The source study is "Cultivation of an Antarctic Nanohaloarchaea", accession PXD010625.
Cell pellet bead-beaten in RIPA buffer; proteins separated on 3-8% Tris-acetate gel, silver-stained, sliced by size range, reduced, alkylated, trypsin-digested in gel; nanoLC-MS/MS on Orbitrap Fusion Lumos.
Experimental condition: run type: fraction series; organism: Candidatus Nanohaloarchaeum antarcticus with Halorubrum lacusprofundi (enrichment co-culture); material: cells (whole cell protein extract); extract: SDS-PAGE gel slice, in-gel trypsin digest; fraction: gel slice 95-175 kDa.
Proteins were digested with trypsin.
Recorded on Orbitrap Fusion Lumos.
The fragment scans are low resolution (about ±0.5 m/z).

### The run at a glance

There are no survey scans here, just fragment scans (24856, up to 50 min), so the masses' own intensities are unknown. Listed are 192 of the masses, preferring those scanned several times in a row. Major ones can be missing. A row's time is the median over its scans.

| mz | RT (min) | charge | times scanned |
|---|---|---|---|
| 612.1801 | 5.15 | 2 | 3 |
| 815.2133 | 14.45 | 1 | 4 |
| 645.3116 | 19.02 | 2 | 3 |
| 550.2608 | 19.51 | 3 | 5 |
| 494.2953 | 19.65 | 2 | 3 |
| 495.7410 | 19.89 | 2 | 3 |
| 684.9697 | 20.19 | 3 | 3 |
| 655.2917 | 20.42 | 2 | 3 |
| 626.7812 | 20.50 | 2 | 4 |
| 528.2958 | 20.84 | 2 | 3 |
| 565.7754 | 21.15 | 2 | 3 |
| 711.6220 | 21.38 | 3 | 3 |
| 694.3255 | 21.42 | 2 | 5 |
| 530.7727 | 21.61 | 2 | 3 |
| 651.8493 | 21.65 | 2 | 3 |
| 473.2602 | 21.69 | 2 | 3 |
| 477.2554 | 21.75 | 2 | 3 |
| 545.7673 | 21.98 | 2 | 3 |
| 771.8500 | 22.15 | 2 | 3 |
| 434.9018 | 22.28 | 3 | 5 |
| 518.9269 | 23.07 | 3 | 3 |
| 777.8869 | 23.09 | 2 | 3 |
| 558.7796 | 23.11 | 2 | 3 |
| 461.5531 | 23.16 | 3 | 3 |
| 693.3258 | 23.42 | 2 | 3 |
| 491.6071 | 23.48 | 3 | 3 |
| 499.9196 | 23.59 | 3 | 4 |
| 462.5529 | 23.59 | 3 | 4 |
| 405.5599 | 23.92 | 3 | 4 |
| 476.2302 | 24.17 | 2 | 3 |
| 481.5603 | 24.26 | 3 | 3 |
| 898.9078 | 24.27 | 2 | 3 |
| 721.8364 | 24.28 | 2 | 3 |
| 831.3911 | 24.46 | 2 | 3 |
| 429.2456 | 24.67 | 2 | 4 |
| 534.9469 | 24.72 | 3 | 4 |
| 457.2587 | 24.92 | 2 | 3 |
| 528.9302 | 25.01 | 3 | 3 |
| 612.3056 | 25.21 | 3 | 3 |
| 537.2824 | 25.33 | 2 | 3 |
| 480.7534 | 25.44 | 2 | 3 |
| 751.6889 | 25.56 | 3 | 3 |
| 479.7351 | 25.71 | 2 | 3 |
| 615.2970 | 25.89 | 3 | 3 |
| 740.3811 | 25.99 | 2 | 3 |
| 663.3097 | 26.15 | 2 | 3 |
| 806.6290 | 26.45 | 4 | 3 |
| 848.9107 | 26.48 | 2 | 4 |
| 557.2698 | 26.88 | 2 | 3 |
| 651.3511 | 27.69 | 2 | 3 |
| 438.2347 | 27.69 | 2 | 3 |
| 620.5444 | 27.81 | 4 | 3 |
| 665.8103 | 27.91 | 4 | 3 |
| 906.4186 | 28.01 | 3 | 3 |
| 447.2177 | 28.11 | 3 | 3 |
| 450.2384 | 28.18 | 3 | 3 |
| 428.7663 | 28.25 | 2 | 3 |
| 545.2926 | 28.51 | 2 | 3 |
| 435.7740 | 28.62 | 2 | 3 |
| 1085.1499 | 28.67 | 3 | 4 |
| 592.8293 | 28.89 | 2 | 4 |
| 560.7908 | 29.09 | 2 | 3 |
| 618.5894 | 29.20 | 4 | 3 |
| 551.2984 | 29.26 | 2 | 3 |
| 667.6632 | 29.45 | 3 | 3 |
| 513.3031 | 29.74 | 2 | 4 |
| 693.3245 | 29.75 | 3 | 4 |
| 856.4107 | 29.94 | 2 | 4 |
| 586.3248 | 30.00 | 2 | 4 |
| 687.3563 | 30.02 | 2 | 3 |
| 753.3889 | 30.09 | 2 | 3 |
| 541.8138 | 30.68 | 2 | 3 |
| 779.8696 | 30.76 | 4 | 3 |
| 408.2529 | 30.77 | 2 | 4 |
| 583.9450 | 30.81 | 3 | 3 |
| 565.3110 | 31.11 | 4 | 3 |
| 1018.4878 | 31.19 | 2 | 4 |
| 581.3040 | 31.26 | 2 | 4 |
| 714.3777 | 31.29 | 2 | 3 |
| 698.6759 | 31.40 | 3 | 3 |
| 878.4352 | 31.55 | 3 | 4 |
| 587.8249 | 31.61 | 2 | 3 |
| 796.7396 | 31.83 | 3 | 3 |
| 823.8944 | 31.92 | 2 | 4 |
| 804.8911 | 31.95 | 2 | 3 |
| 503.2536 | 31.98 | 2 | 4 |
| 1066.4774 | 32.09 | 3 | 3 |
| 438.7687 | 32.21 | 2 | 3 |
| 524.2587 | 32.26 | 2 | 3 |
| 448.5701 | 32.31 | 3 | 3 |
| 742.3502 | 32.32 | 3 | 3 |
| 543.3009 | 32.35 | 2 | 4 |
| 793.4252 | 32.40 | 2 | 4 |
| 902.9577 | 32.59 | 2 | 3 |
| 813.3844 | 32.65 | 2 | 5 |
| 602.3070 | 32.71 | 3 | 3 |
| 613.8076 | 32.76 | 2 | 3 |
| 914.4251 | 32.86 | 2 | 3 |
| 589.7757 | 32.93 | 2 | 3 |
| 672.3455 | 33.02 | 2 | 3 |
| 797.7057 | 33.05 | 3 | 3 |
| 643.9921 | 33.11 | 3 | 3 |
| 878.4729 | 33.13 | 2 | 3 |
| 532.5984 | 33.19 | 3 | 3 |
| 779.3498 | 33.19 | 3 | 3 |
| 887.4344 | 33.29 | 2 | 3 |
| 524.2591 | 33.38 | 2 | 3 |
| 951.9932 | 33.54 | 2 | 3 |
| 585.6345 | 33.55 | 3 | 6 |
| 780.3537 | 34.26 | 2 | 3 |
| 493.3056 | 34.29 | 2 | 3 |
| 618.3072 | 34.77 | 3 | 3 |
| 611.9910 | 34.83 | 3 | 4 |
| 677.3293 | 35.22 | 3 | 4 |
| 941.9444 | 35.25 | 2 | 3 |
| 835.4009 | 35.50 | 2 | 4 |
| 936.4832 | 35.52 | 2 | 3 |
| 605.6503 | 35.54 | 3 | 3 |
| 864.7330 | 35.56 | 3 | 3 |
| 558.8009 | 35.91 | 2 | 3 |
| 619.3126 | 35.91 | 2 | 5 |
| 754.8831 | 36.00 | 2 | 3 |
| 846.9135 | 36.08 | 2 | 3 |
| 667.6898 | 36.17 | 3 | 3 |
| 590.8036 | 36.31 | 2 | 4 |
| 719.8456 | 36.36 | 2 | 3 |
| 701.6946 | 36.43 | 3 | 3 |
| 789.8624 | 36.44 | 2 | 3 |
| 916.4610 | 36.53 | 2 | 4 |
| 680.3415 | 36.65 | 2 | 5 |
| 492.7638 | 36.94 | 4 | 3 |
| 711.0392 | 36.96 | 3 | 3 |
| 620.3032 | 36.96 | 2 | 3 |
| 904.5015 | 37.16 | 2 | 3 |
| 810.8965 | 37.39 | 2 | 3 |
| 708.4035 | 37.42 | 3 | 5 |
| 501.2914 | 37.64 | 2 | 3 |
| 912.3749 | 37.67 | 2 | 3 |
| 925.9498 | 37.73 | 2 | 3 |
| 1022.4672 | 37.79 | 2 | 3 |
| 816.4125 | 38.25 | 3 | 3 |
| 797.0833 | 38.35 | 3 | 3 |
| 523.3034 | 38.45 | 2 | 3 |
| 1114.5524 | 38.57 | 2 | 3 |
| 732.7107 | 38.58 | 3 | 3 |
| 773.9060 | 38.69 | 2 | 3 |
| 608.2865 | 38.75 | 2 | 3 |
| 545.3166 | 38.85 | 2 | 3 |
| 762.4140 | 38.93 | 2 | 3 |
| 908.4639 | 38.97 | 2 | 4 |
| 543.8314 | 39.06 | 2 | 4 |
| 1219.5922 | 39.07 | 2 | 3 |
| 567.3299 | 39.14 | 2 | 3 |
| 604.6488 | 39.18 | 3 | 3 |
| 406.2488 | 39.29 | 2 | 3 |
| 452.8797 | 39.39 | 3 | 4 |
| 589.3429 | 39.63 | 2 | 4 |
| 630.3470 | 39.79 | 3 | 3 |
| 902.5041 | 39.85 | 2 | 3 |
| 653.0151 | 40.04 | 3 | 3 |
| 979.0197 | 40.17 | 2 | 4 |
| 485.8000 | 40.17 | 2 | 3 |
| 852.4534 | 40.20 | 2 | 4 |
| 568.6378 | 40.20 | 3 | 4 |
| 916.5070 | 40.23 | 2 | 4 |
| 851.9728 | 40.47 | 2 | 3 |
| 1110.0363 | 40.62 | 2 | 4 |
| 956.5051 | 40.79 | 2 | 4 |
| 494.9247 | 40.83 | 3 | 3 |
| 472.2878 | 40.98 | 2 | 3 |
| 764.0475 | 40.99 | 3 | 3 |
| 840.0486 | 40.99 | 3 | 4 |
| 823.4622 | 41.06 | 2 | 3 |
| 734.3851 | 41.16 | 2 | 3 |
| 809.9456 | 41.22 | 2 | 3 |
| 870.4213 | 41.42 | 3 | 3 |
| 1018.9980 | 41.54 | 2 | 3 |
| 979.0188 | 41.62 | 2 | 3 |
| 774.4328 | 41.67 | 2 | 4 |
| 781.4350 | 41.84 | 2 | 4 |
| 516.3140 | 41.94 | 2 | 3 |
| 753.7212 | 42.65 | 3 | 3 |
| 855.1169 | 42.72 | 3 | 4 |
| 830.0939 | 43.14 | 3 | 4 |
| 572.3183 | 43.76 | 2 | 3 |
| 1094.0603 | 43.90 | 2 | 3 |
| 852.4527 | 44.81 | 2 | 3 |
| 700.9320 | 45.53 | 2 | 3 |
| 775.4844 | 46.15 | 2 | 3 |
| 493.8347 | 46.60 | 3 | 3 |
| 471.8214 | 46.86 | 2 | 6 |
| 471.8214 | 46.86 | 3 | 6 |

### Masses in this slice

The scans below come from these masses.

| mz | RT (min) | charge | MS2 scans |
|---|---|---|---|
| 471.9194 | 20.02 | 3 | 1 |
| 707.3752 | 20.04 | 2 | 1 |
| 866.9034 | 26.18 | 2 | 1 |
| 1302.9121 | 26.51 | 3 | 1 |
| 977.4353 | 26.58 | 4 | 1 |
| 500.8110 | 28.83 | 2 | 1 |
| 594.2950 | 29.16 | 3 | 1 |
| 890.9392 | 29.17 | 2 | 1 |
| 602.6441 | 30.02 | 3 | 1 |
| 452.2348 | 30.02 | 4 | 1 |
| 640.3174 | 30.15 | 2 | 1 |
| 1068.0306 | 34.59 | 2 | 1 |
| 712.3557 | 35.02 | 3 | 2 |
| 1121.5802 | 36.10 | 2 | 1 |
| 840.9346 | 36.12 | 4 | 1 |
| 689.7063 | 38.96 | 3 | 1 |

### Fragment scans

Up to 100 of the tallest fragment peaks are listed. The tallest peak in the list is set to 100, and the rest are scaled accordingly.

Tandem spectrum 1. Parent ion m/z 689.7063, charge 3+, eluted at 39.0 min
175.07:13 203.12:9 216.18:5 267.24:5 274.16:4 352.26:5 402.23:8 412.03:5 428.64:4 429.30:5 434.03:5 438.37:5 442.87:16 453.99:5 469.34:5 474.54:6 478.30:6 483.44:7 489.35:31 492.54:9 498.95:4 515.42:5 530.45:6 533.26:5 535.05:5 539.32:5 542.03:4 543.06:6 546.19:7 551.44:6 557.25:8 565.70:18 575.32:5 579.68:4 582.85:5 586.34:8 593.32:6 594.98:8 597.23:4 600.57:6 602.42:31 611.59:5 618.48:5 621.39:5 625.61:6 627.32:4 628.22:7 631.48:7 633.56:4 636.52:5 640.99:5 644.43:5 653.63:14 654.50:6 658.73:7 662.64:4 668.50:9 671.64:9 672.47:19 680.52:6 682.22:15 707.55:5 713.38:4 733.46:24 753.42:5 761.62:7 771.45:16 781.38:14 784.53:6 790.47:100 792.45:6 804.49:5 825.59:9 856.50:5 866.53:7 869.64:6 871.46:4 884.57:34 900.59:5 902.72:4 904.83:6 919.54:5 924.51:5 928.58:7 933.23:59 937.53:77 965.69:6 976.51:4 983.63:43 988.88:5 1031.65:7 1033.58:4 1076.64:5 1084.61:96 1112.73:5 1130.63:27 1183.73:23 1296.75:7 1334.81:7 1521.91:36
Fragment matches: 402.23 (y3); 489.35 (y4); 602.42 (y5); 733.46 (y6); 790.47 (y7); 937.53 (y8); 469.34 (y8 2+); 1084.61 (y9); 1183.73 (y10); 1296.75 (y11); 1521.91 (y13); 761.62 (y13 2+); 825.59 (y14 2+); 933.23 (y17 2+); 203.12 (b2); 771.45 (b8); 884.57 (b9); 442.87 (b9 2+); 492.54 (b10 2+); 1130.63 (b11); 565.70 (b11 2+); 1334.81 (b13); 919.54 (y8-H2O); 753.42 (b8-H2O); 866.53 (b9-H2O); 175.07 (y1 or a2); 781.38 (b15-H2O 2+ or b15-NH3 2+); 983.63 (b10 or y18 2+)
Rank 1: TTGASKPQIVFFGMLSQVR, probability 0.99

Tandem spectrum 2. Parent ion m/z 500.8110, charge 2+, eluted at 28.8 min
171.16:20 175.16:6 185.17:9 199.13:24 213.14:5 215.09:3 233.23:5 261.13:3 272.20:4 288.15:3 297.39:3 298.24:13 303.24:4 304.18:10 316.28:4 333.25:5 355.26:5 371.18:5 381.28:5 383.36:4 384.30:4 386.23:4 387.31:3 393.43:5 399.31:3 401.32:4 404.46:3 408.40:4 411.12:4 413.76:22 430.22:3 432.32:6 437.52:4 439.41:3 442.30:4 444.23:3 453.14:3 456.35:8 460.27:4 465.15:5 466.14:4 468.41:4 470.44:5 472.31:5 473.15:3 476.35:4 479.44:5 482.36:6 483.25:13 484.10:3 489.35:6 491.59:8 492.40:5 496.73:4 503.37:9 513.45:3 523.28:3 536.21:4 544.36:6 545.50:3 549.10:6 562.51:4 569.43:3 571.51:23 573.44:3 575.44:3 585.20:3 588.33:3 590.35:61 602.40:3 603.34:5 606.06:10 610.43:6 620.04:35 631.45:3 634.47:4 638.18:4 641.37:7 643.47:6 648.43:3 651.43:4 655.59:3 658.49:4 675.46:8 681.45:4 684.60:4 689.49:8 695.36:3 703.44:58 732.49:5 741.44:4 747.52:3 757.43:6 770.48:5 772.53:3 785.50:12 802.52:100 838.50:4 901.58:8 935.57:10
Fragment matches: 175.16 (y1); 333.25 (y3); 432.32 (y4); 503.37 (y5); 590.35 (y6); 703.44 (y7); 802.52 (y8); 901.58 (y9); 199.13 (b2); 298.24 (b3); 569.43 (b6); 785.50 (y8-NH3); 171.16 (a2); 383.36 (a4); 491.59 (p-H2O 2+)
Rank 1: VVVISAVGTR, probability 0.99

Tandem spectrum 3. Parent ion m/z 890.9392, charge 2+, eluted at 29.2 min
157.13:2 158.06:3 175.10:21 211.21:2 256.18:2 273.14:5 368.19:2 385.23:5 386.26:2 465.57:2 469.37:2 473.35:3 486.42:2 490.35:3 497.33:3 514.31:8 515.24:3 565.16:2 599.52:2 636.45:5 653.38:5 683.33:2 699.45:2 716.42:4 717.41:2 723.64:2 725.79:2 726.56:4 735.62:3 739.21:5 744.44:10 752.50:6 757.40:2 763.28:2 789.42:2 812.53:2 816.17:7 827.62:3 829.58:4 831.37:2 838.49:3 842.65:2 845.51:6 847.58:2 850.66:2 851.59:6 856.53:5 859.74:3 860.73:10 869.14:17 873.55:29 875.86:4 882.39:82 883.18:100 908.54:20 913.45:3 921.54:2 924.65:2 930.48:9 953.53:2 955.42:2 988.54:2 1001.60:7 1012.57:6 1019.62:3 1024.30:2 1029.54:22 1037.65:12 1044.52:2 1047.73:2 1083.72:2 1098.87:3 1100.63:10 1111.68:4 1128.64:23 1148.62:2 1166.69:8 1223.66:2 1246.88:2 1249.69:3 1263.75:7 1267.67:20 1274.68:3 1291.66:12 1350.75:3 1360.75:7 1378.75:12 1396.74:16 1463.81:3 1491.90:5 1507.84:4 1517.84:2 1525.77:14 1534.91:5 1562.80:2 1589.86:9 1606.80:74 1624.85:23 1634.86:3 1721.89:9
Fragment matches: 175.10 (y1); 490.35 (y4); 653.38 (y5); 752.50 (y6); 851.59 (y7); 908.54 (y8); 1037.65 (y9); 1166.69 (y10); 1267.67 (y11); 1396.74 (y12); 1525.77 (y13); 1624.85 (y14); 256.18 (b2); 514.31 (b4); 744.44 (b6); 873.55 (b7); 930.48 (b8); 1029.54 (b9); 1128.64 (b10); 1291.66 (b11); 1378.75 (b12); 1491.90 (b13); 1606.80 (b14); 157.13 (y1-H2O); 158.06 (y1-NH3); 273.14 (y2-NH3); 473.35 (y4-NH3); 636.45 (y5-NH3); 1019.62 (y9-H2O); 1148.62 (y10-H2O); 1249.69 (y11-H2O); 1507.84 (y13-H2O); 368.19 (b3-NH3); 497.33 (b4-NH3); 856.53 (b7-NH3); 913.45 (b8-NH3); 1012.57 (b9-NH3); 1111.68 (b10-NH3); 1274.68 (b11-NH3); 1360.75 (b12-H2O); 1589.86 (b14-NH3); 716.42 (a6); 845.51 (a7); 1001.60 (a9); 1100.63 (a10); 1263.75 (a11); 1350.75 (a12); 1463.81 (a13); 882.39 (p-H2O 2+); 515.24 (b4 isotope)
Rank 1: RVEETEEGVVYSLDR, probability 0.99

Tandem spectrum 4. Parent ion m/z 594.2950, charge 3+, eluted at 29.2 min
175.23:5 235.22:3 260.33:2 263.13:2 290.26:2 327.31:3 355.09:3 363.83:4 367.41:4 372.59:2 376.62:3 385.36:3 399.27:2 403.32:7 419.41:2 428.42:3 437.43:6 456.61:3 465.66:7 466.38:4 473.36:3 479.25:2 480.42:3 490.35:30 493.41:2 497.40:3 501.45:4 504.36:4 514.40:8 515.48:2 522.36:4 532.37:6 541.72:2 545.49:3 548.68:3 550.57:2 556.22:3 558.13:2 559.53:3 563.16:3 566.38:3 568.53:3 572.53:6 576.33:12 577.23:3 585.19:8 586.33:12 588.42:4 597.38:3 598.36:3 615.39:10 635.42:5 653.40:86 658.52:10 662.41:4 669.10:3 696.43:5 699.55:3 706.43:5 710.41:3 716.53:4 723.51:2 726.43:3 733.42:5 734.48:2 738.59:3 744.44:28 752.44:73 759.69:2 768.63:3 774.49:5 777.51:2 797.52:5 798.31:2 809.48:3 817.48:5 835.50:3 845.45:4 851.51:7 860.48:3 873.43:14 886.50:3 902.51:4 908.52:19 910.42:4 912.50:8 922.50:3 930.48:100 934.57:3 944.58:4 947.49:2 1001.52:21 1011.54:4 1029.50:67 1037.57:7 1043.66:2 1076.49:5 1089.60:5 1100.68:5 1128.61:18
The same neutral mass as scan 3, in a different charge state and at about the same time. The peaks in common include scan 3's b10, y1, y4, y5, y6, y7, y8 and y9.
Fragment matches: 175.23 (y1); 290.26 (y2); 403.32 (y3); 490.35 (y4); 653.40 (y5); 752.44 (y6); 851.51 (y7); 908.52 (y8); 1037.57 (y9); 514.40 (b4); 615.39 (b5); 744.44 (b6); 873.43 (b7); 930.48 (b8); 1029.50 (b9); 1128.61 (b10); 635.42 (y5-H2O); 597.38 (b5-H2O); 726.43 (b6-H2O); 912.50 (b8-H2O); 1001.52 (a9)
Rank 1: RVEETEEGVVYSLDR, probability 0.99

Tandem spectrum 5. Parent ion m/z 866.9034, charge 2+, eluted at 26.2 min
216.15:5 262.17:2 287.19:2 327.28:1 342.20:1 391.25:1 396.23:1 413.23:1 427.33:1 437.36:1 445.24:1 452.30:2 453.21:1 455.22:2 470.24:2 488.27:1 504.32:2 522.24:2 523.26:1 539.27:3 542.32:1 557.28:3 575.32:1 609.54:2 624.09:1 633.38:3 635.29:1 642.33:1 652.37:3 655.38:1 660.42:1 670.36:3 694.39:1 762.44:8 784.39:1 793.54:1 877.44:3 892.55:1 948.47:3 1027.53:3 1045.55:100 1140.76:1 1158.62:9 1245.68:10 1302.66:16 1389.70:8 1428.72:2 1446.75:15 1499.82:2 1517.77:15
Fragment matches: 262.17 (y2); 391.25 (y3); 504.32 (y4); 633.38 (y5); 762.44 (y6); 877.44 (y7); 948.47 (y8); 1045.55 (y9); 1158.62 (y10); 1245.68 (y11); 1302.66 (y12); 1389.70 (y13); 1446.75 (y14); 1517.77 (y15); 216.15 (b2); 287.19 (b3); 488.27 (b6); 575.32 (b7); 1027.53 (y9-H2O); 557.28 (b7-H2O); 670.36 (b8-H2O)
Rank 1: SQAGSGSIPADEEIESR, probability 0.99

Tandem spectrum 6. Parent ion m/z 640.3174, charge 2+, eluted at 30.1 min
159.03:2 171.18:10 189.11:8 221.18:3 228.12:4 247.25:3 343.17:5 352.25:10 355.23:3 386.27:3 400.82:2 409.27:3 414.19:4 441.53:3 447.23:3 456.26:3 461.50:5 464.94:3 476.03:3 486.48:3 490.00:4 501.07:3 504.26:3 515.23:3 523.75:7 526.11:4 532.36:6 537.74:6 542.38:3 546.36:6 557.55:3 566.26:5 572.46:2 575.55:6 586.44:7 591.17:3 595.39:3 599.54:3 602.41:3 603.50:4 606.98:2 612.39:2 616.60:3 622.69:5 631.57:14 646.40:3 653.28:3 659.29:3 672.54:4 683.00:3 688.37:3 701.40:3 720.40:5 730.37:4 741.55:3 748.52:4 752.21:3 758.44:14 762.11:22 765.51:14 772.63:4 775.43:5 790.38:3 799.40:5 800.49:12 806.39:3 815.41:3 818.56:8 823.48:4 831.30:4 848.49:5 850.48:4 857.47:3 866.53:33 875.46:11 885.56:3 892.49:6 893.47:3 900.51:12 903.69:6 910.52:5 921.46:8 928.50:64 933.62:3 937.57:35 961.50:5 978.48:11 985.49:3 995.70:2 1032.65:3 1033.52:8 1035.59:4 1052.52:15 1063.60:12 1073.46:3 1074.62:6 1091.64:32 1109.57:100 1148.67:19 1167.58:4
Fragment matches: 189.11 (y2); 352.25 (y3); 765.51 (y6); 866.53 (y7); 937.57 (y8); 1052.52 (y9); 1109.57 (y10); 171.18 (b2); 228.12 (b3); 343.17 (b4); 414.19 (b5); 515.23 (b6); 800.49 (b8); 928.50 (b9); 1091.64 (b10); 1148.67 (b11); 848.49 (y7-H2O); 1035.59 (y9-NH3); 910.52 (b9-H2O); 1074.62 (b10-NH3); 386.27 (a5); 900.51 (a9); 1063.60 (a10); 631.57 (p-H2O 2+)
Rank 1: GLGDATREQYGL, probability 0.99

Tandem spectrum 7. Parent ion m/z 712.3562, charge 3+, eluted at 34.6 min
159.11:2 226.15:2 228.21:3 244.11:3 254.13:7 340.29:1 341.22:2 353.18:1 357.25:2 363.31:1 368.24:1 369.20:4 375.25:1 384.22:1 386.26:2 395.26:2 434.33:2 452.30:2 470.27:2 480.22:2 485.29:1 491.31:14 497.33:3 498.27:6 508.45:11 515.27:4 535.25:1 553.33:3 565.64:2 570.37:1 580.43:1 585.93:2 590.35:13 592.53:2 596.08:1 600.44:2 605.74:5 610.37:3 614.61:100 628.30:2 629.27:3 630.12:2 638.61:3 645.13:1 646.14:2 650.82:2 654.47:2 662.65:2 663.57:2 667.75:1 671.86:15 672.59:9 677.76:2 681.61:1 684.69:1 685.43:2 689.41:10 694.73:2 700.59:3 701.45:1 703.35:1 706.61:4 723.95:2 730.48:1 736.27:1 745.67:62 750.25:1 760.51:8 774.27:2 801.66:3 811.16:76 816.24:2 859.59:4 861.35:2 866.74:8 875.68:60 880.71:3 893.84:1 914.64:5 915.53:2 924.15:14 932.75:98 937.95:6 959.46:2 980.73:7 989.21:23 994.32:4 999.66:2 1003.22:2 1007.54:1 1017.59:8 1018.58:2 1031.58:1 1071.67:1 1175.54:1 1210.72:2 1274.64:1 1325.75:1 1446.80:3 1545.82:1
Fragment matches: 491.31 (y5); 590.35 (y6); 689.41 (y7); 760.51 (y8); 859.59 (y9); 508.45 (y10 2+); 614.61 (y12 2+); 671.86 (y13 2+); 745.67 (y14 2+); 811.16 (y15 2+); 875.68 (y16 2+); 932.75 (y17 2+); 989.21 (y18 2+); 515.27 (b5); 1446.80 (b13); 937.95 (b18 2+); 924.15 (y17-NH3 2+); 254.13 (b3-H2O); 369.20 (b4-NH3); 498.27 (b5-NH3); 629.27 (b6-NH3); 706.61 (p-H2O 3+); 630.12 (b6-NH3 isotope)
Rank 1: GTLNEMFDPDRVAVVGATSR, probability 0.99

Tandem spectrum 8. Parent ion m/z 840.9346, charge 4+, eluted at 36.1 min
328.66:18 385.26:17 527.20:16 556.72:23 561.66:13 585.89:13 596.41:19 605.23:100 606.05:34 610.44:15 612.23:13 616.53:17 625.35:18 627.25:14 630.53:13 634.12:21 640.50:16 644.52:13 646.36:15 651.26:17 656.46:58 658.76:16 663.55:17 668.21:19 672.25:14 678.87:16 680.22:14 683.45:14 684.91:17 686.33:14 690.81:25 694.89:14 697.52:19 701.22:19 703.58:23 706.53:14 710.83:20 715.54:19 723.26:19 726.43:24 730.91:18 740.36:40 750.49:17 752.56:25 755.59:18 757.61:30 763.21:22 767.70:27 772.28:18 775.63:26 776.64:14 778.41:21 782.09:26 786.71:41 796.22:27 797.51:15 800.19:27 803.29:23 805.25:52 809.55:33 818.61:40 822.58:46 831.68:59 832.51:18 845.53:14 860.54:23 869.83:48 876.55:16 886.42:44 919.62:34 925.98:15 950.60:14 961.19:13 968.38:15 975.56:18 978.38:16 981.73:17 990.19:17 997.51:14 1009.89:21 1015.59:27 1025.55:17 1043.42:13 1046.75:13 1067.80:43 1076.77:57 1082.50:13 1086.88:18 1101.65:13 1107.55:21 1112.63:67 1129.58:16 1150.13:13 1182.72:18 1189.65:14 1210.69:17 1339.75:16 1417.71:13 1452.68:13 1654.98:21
Fragment matches: 656.46 (y6); 886.42 (y8); 1015.59 (y9); 1112.63 (y10); 605.23 (y11 2+); 706.53 (y13 2+); 385.26 (b4); 686.33 (b7); 1129.58 (b11); 634.12 (b12 2+); 805.25 (b15 2+); 869.83 (b16 2+); 1076.77 (b20 2+); 997.51 (y9-H2O); 1067.80 (b20-H2O 2+)
Rank 1: AEALLSTSEKVHQITEVLSDPPETEPVDVAR, probability 0.99

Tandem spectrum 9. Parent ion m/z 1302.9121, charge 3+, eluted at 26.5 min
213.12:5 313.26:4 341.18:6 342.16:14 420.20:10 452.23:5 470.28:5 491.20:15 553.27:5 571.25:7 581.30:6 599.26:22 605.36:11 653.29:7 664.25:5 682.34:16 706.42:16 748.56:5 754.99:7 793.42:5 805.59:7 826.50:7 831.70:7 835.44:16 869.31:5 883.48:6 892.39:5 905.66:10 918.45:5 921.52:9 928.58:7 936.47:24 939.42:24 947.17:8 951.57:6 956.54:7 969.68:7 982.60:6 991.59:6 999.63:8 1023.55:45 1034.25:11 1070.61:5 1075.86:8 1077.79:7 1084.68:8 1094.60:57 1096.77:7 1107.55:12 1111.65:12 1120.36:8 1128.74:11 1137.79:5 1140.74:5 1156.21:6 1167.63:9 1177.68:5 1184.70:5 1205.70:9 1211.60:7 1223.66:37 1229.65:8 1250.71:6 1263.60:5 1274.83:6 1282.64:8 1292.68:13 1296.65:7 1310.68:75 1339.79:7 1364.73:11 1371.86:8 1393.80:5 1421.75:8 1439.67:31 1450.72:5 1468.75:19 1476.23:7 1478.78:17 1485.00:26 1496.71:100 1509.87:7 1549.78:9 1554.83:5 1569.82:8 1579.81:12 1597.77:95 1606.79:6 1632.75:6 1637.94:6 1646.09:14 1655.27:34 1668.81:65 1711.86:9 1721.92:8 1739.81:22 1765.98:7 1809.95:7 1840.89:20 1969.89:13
Fragment matches: 420.20 (y4); 491.20 (y5); 605.36 (y6); 706.42 (y7); 835.44 (y8); 936.47 (y9); 1023.55 (y10); 1094.60 (y11); 1223.66 (y12); 1310.68 (y13); 1439.67 (y14); 1496.71 (y15); 1597.77 (y16); 1668.81 (y17); 1739.81 (y18); 1840.89 (y19); 1969.89 (y20); 1485.00 (y31 2+); 470.28 (b5); 599.26 (b6); 939.42 (b9); 1364.73 (b13); 1421.75 (b14); 1478.78 (b15); 1549.78 (b16); 1765.98 (b18); 883.48 (b18 2+); 969.68 (b20 2+); 1034.25 (b21 2+); 1084.68 (b22 2+); 1120.36 (b23 2+); 918.45 (y9-H2O); 1205.70 (y12-H2O); 1292.68 (y13-H2O); 1579.81 (y16-H2O); 1721.92 (y18-H2O); 452.23 (b5-H2O); 581.30 (b6-H2O); 793.42 (b8-NH3); 1632.75 (b17-H2O); 571.25 (a6); 1450.72 (a15); 1075.86 (b22-H2O 2+ or b22-NH3 2+)
Rank 1: AGEPDEPNEPSKIGGATDTAETAATGESEASTETNASTGR, probability 0.99

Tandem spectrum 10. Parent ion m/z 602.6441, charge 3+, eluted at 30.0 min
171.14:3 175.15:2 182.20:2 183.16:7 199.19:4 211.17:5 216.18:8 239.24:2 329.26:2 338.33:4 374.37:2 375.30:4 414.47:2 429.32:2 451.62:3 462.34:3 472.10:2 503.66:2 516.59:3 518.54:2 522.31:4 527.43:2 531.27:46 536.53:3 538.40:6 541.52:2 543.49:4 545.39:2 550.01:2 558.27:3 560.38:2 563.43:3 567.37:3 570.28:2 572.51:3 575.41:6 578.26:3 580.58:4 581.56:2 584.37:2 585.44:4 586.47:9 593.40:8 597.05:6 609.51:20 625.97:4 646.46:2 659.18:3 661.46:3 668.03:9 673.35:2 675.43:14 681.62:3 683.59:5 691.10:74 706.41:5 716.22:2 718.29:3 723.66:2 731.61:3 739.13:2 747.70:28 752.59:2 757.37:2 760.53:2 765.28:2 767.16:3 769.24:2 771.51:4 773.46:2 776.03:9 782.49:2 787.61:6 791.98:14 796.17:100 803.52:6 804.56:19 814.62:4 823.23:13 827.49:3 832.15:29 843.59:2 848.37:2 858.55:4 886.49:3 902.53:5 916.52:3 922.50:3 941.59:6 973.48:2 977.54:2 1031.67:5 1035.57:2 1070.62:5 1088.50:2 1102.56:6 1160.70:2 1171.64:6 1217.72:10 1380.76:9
Fragment matches: 175.15 (y1); 375.30 (y3); 538.40 (y4); 675.43 (y5); 803.52 (y6); 902.53 (y7); 1031.67 (y8); 1160.70 (y9); 1217.72 (y10); 609.51 (y10 2+); 1380.76 (y11); 691.10 (y11 2+); 747.70 (y12 2+); 796.17 (y13 2+); 531.27 (y13 3+); 216.18 (b2); 646.46 (b6); 886.49 (b8-H2O)
Rank 1: TNPLYGEEVKHYLSR, probability 0.99

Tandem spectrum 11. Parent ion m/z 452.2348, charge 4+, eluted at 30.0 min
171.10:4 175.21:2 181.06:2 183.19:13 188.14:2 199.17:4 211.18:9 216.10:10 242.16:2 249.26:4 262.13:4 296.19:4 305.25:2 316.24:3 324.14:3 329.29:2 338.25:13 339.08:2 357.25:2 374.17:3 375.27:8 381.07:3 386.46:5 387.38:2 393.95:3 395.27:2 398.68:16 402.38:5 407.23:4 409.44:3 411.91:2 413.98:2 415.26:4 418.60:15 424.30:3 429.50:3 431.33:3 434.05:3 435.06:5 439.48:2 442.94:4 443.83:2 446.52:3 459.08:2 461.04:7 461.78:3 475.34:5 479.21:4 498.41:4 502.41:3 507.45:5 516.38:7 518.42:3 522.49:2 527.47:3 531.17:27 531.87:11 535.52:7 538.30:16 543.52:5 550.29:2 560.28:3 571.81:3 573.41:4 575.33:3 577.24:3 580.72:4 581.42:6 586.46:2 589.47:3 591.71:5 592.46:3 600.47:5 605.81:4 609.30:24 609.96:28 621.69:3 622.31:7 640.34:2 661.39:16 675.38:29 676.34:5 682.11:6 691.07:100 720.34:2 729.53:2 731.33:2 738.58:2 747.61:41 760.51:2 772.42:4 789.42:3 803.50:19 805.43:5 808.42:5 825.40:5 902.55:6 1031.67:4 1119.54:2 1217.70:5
Same neutral mass as scan 10, in a different charge state and at about the same time. Shared peaks include scan 10's y6, y7, y8, y10, y10 2+, y11 2+, y12 2+ and y13 3+.
Fragment matches: 175.21 (y1); 262.13 (y2); 375.27 (y3); 538.30 (y4); 675.38 (y5); 338.25 (y5 2+); 803.50 (y6); 902.55 (y7); 1031.67 (y8); 1217.70 (y10); 609.30 (y10 2+); 691.07 (y11 2+); 747.61 (y12 2+); 531.17 (y13 3+); 216.10 (b2); 357.25 (y3-H2O); 676.34 (y5 isotope)
Rank 1: TNPLYGEEVKHYLSR, probability 0.99

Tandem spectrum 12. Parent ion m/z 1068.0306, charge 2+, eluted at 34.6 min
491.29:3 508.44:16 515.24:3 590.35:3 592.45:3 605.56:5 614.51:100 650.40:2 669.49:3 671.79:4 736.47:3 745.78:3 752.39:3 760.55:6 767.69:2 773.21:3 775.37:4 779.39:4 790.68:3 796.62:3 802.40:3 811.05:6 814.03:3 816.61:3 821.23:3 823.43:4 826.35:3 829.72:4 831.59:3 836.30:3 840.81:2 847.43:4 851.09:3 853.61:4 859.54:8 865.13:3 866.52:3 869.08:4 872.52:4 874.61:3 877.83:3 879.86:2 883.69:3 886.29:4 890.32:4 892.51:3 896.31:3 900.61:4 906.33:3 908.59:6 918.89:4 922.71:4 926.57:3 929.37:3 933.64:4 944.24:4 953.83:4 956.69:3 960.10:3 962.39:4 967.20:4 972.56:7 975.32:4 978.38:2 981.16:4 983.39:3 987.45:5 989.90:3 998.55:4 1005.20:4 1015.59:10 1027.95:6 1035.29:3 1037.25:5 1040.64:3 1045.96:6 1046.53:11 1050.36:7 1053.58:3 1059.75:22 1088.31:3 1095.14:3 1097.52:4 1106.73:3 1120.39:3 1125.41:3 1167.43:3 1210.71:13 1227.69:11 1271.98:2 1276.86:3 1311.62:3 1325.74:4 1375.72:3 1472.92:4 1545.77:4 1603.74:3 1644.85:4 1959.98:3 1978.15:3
Same neutral mass as scan 7, in a different charge state and at about the same time. The peaks in common include scan 7's b5, y5, y6, y8, y9, y10 2+ and y12 2+.
Fragment matches: 491.29 (y5); 590.35 (y6); 760.55 (y8); 859.54 (y9); 1015.59 (y10); 508.44 (y10 2+); 1227.69 (y12); 614.51 (y12 2+); 515.24 (b5); 908.59 (b8); 1120.39 (b10); 1375.72 (b12); 1545.77 (b14); 1644.85 (b15); 1210.71 (y12-NH3); 1325.74 (y13-NH3); 1959.98 (y18-NH3); 775.37 (b7-H2O); 890.32 (b8-H2O); 987.45 (b9-H2O)
Rank 1: GTLNEMFDPDRVAVVGATSR, probability 0.99

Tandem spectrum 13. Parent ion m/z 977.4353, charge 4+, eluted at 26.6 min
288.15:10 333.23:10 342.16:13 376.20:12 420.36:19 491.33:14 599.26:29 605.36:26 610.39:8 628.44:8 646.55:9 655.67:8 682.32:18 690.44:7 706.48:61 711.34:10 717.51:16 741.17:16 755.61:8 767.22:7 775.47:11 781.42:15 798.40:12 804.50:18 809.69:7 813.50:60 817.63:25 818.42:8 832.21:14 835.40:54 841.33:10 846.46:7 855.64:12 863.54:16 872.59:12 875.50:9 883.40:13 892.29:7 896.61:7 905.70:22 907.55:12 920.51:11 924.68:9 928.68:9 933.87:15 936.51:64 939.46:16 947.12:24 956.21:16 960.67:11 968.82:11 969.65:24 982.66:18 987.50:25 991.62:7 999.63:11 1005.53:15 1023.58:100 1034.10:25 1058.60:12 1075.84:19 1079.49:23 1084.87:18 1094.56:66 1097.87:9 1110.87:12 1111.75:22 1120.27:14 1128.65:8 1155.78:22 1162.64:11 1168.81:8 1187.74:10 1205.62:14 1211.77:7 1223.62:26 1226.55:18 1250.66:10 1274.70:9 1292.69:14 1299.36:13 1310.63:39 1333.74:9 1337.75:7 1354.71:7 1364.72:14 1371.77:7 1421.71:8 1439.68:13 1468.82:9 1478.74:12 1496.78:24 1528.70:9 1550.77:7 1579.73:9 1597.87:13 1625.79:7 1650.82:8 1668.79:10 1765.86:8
Same neutral mass as scan 9, in a different charge state and at about the same time. Recurring here: scan 9's y9, y10, y11, y12, y13, y14, y15 and y17.
Fragment matches: 333.23 (y3); 420.36 (y4); 491.33 (y5); 605.36 (y6); 706.48 (y7); 835.40 (y8); 936.51 (y9); 1023.58 (y10); 1094.56 (y11); 1223.62 (y12); 1310.63 (y13); 1439.68 (y14); 1496.78 (y15); 1668.79 (y17); 599.26 (b6); 939.46 (b9); 1364.72 (b13); 1421.71 (b14); 1478.74 (b15); 775.47 (b16 2+); 1765.86 (b18); 883.40 (b18 2+); 969.65 (b20 2+); 1034.10 (b21 2+); 1084.87 (b22 2+); 1155.78 (b24 2+); 1299.36 (b27 2+); 1005.53 (y10-H2O); 1205.62 (y12-H2O); 1579.73 (y16-H2O); 960.67 (b20-H2O 2+); 1333.74 (b28-H2O 2+); 1120.27 (b23 2+ or y23-H2O 2+)
Rank 1: AGEPDEPNEPSKIGGATDTAETAATGESEASTETNASTGR, probability 0.99

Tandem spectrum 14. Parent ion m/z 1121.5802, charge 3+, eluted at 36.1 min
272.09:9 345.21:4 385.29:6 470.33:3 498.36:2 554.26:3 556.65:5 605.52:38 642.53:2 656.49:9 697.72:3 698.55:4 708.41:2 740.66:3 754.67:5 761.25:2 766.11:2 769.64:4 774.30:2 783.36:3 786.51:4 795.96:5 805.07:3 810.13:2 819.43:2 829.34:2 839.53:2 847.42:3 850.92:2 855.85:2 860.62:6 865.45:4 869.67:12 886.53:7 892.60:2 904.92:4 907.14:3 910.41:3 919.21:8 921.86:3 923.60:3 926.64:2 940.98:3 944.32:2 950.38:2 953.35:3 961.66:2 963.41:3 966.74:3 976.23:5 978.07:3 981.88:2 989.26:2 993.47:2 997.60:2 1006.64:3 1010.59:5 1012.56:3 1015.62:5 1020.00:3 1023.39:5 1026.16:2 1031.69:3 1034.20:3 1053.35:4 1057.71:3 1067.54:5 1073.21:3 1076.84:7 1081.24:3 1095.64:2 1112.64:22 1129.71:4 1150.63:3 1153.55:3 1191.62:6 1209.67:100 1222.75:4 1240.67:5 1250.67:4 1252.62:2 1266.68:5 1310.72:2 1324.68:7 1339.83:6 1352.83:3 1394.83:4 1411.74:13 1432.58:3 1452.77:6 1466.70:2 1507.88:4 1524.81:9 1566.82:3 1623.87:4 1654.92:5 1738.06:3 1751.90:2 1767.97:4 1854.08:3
Fragment matches: 345.21 (y3); 656.49 (y6); 886.53 (y8); 1015.62 (y9); 1112.64 (y10); 1209.67 (y11); 605.52 (y11 2+); 1324.68 (y12); 1411.74 (y13); 1524.81 (y14); 1623.87 (y15); 1854.08 (y17); 272.09 (b3); 385.29 (b4); 498.36 (b5); 1129.71 (b11); 1266.68 (b12); 1394.83 (b13); 1507.88 (b14); 805.07 (b15 2+); 1738.06 (b16); 869.67 (b16 2+); 997.60 (y9-H2O); 1095.64 (y10-NH3); 1191.62 (y11-H2O); 1012.56 (b10-H2O)
Rank 1: AEALLSTSEKVHQITEVLSDPPETEPVDVAR as its M+2 isotope, probability 0.99

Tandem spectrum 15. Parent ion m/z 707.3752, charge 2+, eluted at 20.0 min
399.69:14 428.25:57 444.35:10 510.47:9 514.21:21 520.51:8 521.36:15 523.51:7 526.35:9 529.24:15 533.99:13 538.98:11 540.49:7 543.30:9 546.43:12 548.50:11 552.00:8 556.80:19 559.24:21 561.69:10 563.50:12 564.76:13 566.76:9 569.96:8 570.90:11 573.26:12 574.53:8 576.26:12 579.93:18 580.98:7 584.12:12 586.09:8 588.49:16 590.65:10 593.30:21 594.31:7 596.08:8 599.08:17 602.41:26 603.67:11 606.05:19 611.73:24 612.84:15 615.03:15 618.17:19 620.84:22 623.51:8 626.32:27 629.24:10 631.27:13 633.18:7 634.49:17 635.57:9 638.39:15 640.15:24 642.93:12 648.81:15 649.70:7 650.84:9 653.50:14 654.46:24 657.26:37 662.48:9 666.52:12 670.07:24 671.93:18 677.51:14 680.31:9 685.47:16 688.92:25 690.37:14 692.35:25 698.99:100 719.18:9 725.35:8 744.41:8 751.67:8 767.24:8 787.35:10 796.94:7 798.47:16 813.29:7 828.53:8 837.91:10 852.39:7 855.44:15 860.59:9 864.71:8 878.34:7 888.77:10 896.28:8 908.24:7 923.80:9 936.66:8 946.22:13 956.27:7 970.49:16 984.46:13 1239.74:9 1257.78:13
Fragment matches: 559.24 (y5); 744.41 (y7); 970.49 (y9); 1257.78 (y12); 444.35 (b4); 855.44 (b8); 984.46 (b9); 428.25 (b8 2+ or y8-H2O 2+)
Rank 1: RGTEPEGKEVGVR, probability 0.90

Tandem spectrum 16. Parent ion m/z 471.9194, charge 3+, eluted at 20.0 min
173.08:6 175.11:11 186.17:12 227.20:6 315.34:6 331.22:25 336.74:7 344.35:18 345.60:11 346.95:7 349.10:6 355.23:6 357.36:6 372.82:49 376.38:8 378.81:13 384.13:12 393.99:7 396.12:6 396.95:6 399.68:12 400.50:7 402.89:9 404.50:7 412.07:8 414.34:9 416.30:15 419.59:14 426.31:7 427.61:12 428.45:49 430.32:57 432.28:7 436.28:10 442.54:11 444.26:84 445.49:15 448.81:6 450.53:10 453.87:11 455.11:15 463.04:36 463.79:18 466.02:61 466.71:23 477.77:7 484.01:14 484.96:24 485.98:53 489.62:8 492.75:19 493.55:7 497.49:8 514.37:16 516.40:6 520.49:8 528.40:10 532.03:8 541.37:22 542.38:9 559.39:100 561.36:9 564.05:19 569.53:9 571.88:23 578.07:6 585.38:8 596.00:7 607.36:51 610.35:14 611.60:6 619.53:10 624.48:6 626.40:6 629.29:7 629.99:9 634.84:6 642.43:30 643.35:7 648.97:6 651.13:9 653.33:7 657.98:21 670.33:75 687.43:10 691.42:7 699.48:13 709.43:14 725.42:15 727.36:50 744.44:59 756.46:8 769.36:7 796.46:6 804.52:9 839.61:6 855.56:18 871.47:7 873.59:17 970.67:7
Same neutral mass as scan 15, at another charge and at about the same time. Shared peaks include scan 15's b4, b8, y5, y7 and y9.
Fragment matches: 175.11 (y1); 331.22 (y3); 430.32 (y4); 559.39 (y5); 687.43 (y6); 344.35 (y6 2+); 744.44 (y7); 372.82 (y7 2+); 873.59 (y8); 970.67 (y9); 485.98 (y9 2+); 629.29 (y12 2+); 315.34 (b3); 444.26 (b4); 670.33 (b6); 727.36 (b7); 855.56 (b8); 428.45 (b8 2+); 492.75 (b9 2+); 426.31 (b4-H2O); 653.33 (b6-NH3); 186.17 (a2); 416.30 (a4); 466.02 (p-H2O 3+)
Rank 1: RGTEPEGKEVGVR, probability 0.99

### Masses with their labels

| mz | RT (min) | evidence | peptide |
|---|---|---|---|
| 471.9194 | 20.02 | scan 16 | RGTEPEGKEVGVR |
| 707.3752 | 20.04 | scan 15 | RGTEPEGKEVGVR |
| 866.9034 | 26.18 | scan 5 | SQAGSGSIPADEEIESR |
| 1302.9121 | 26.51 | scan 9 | AGEPDEPNEPSKIGGATDTAETAATGESEASTETNASTGR |
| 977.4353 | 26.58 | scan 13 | AGEPDEPNEPSKIGGATDTAETAATGESEASTETNASTGR |
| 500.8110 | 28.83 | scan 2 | VVVISAVGTR |
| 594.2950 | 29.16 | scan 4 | RVEETEEGVVYSLDR |
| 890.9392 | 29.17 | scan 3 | RVEETEEGVVYSLDR |
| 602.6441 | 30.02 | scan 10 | TNPLYGEEVKHYLSR |
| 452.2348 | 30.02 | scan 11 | TNPLYGEEVKHYLSR |
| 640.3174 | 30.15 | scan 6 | GLGDATREQYGL |
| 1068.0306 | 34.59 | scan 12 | GTLNEMFDPDRVAVVGATSR |
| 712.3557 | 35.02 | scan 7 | GTLNEMFDPDRVAVVGATSR |
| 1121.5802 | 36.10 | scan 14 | AEALLSTSEKVHQITEVLSDPPETEPVDVAR as its M+2 isotope |
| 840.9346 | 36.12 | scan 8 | AEALLSTSEKVHQITEVLSDPPETEPVDVAR |
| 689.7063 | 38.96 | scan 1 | TTGASKPQIVFFGMLSQVR |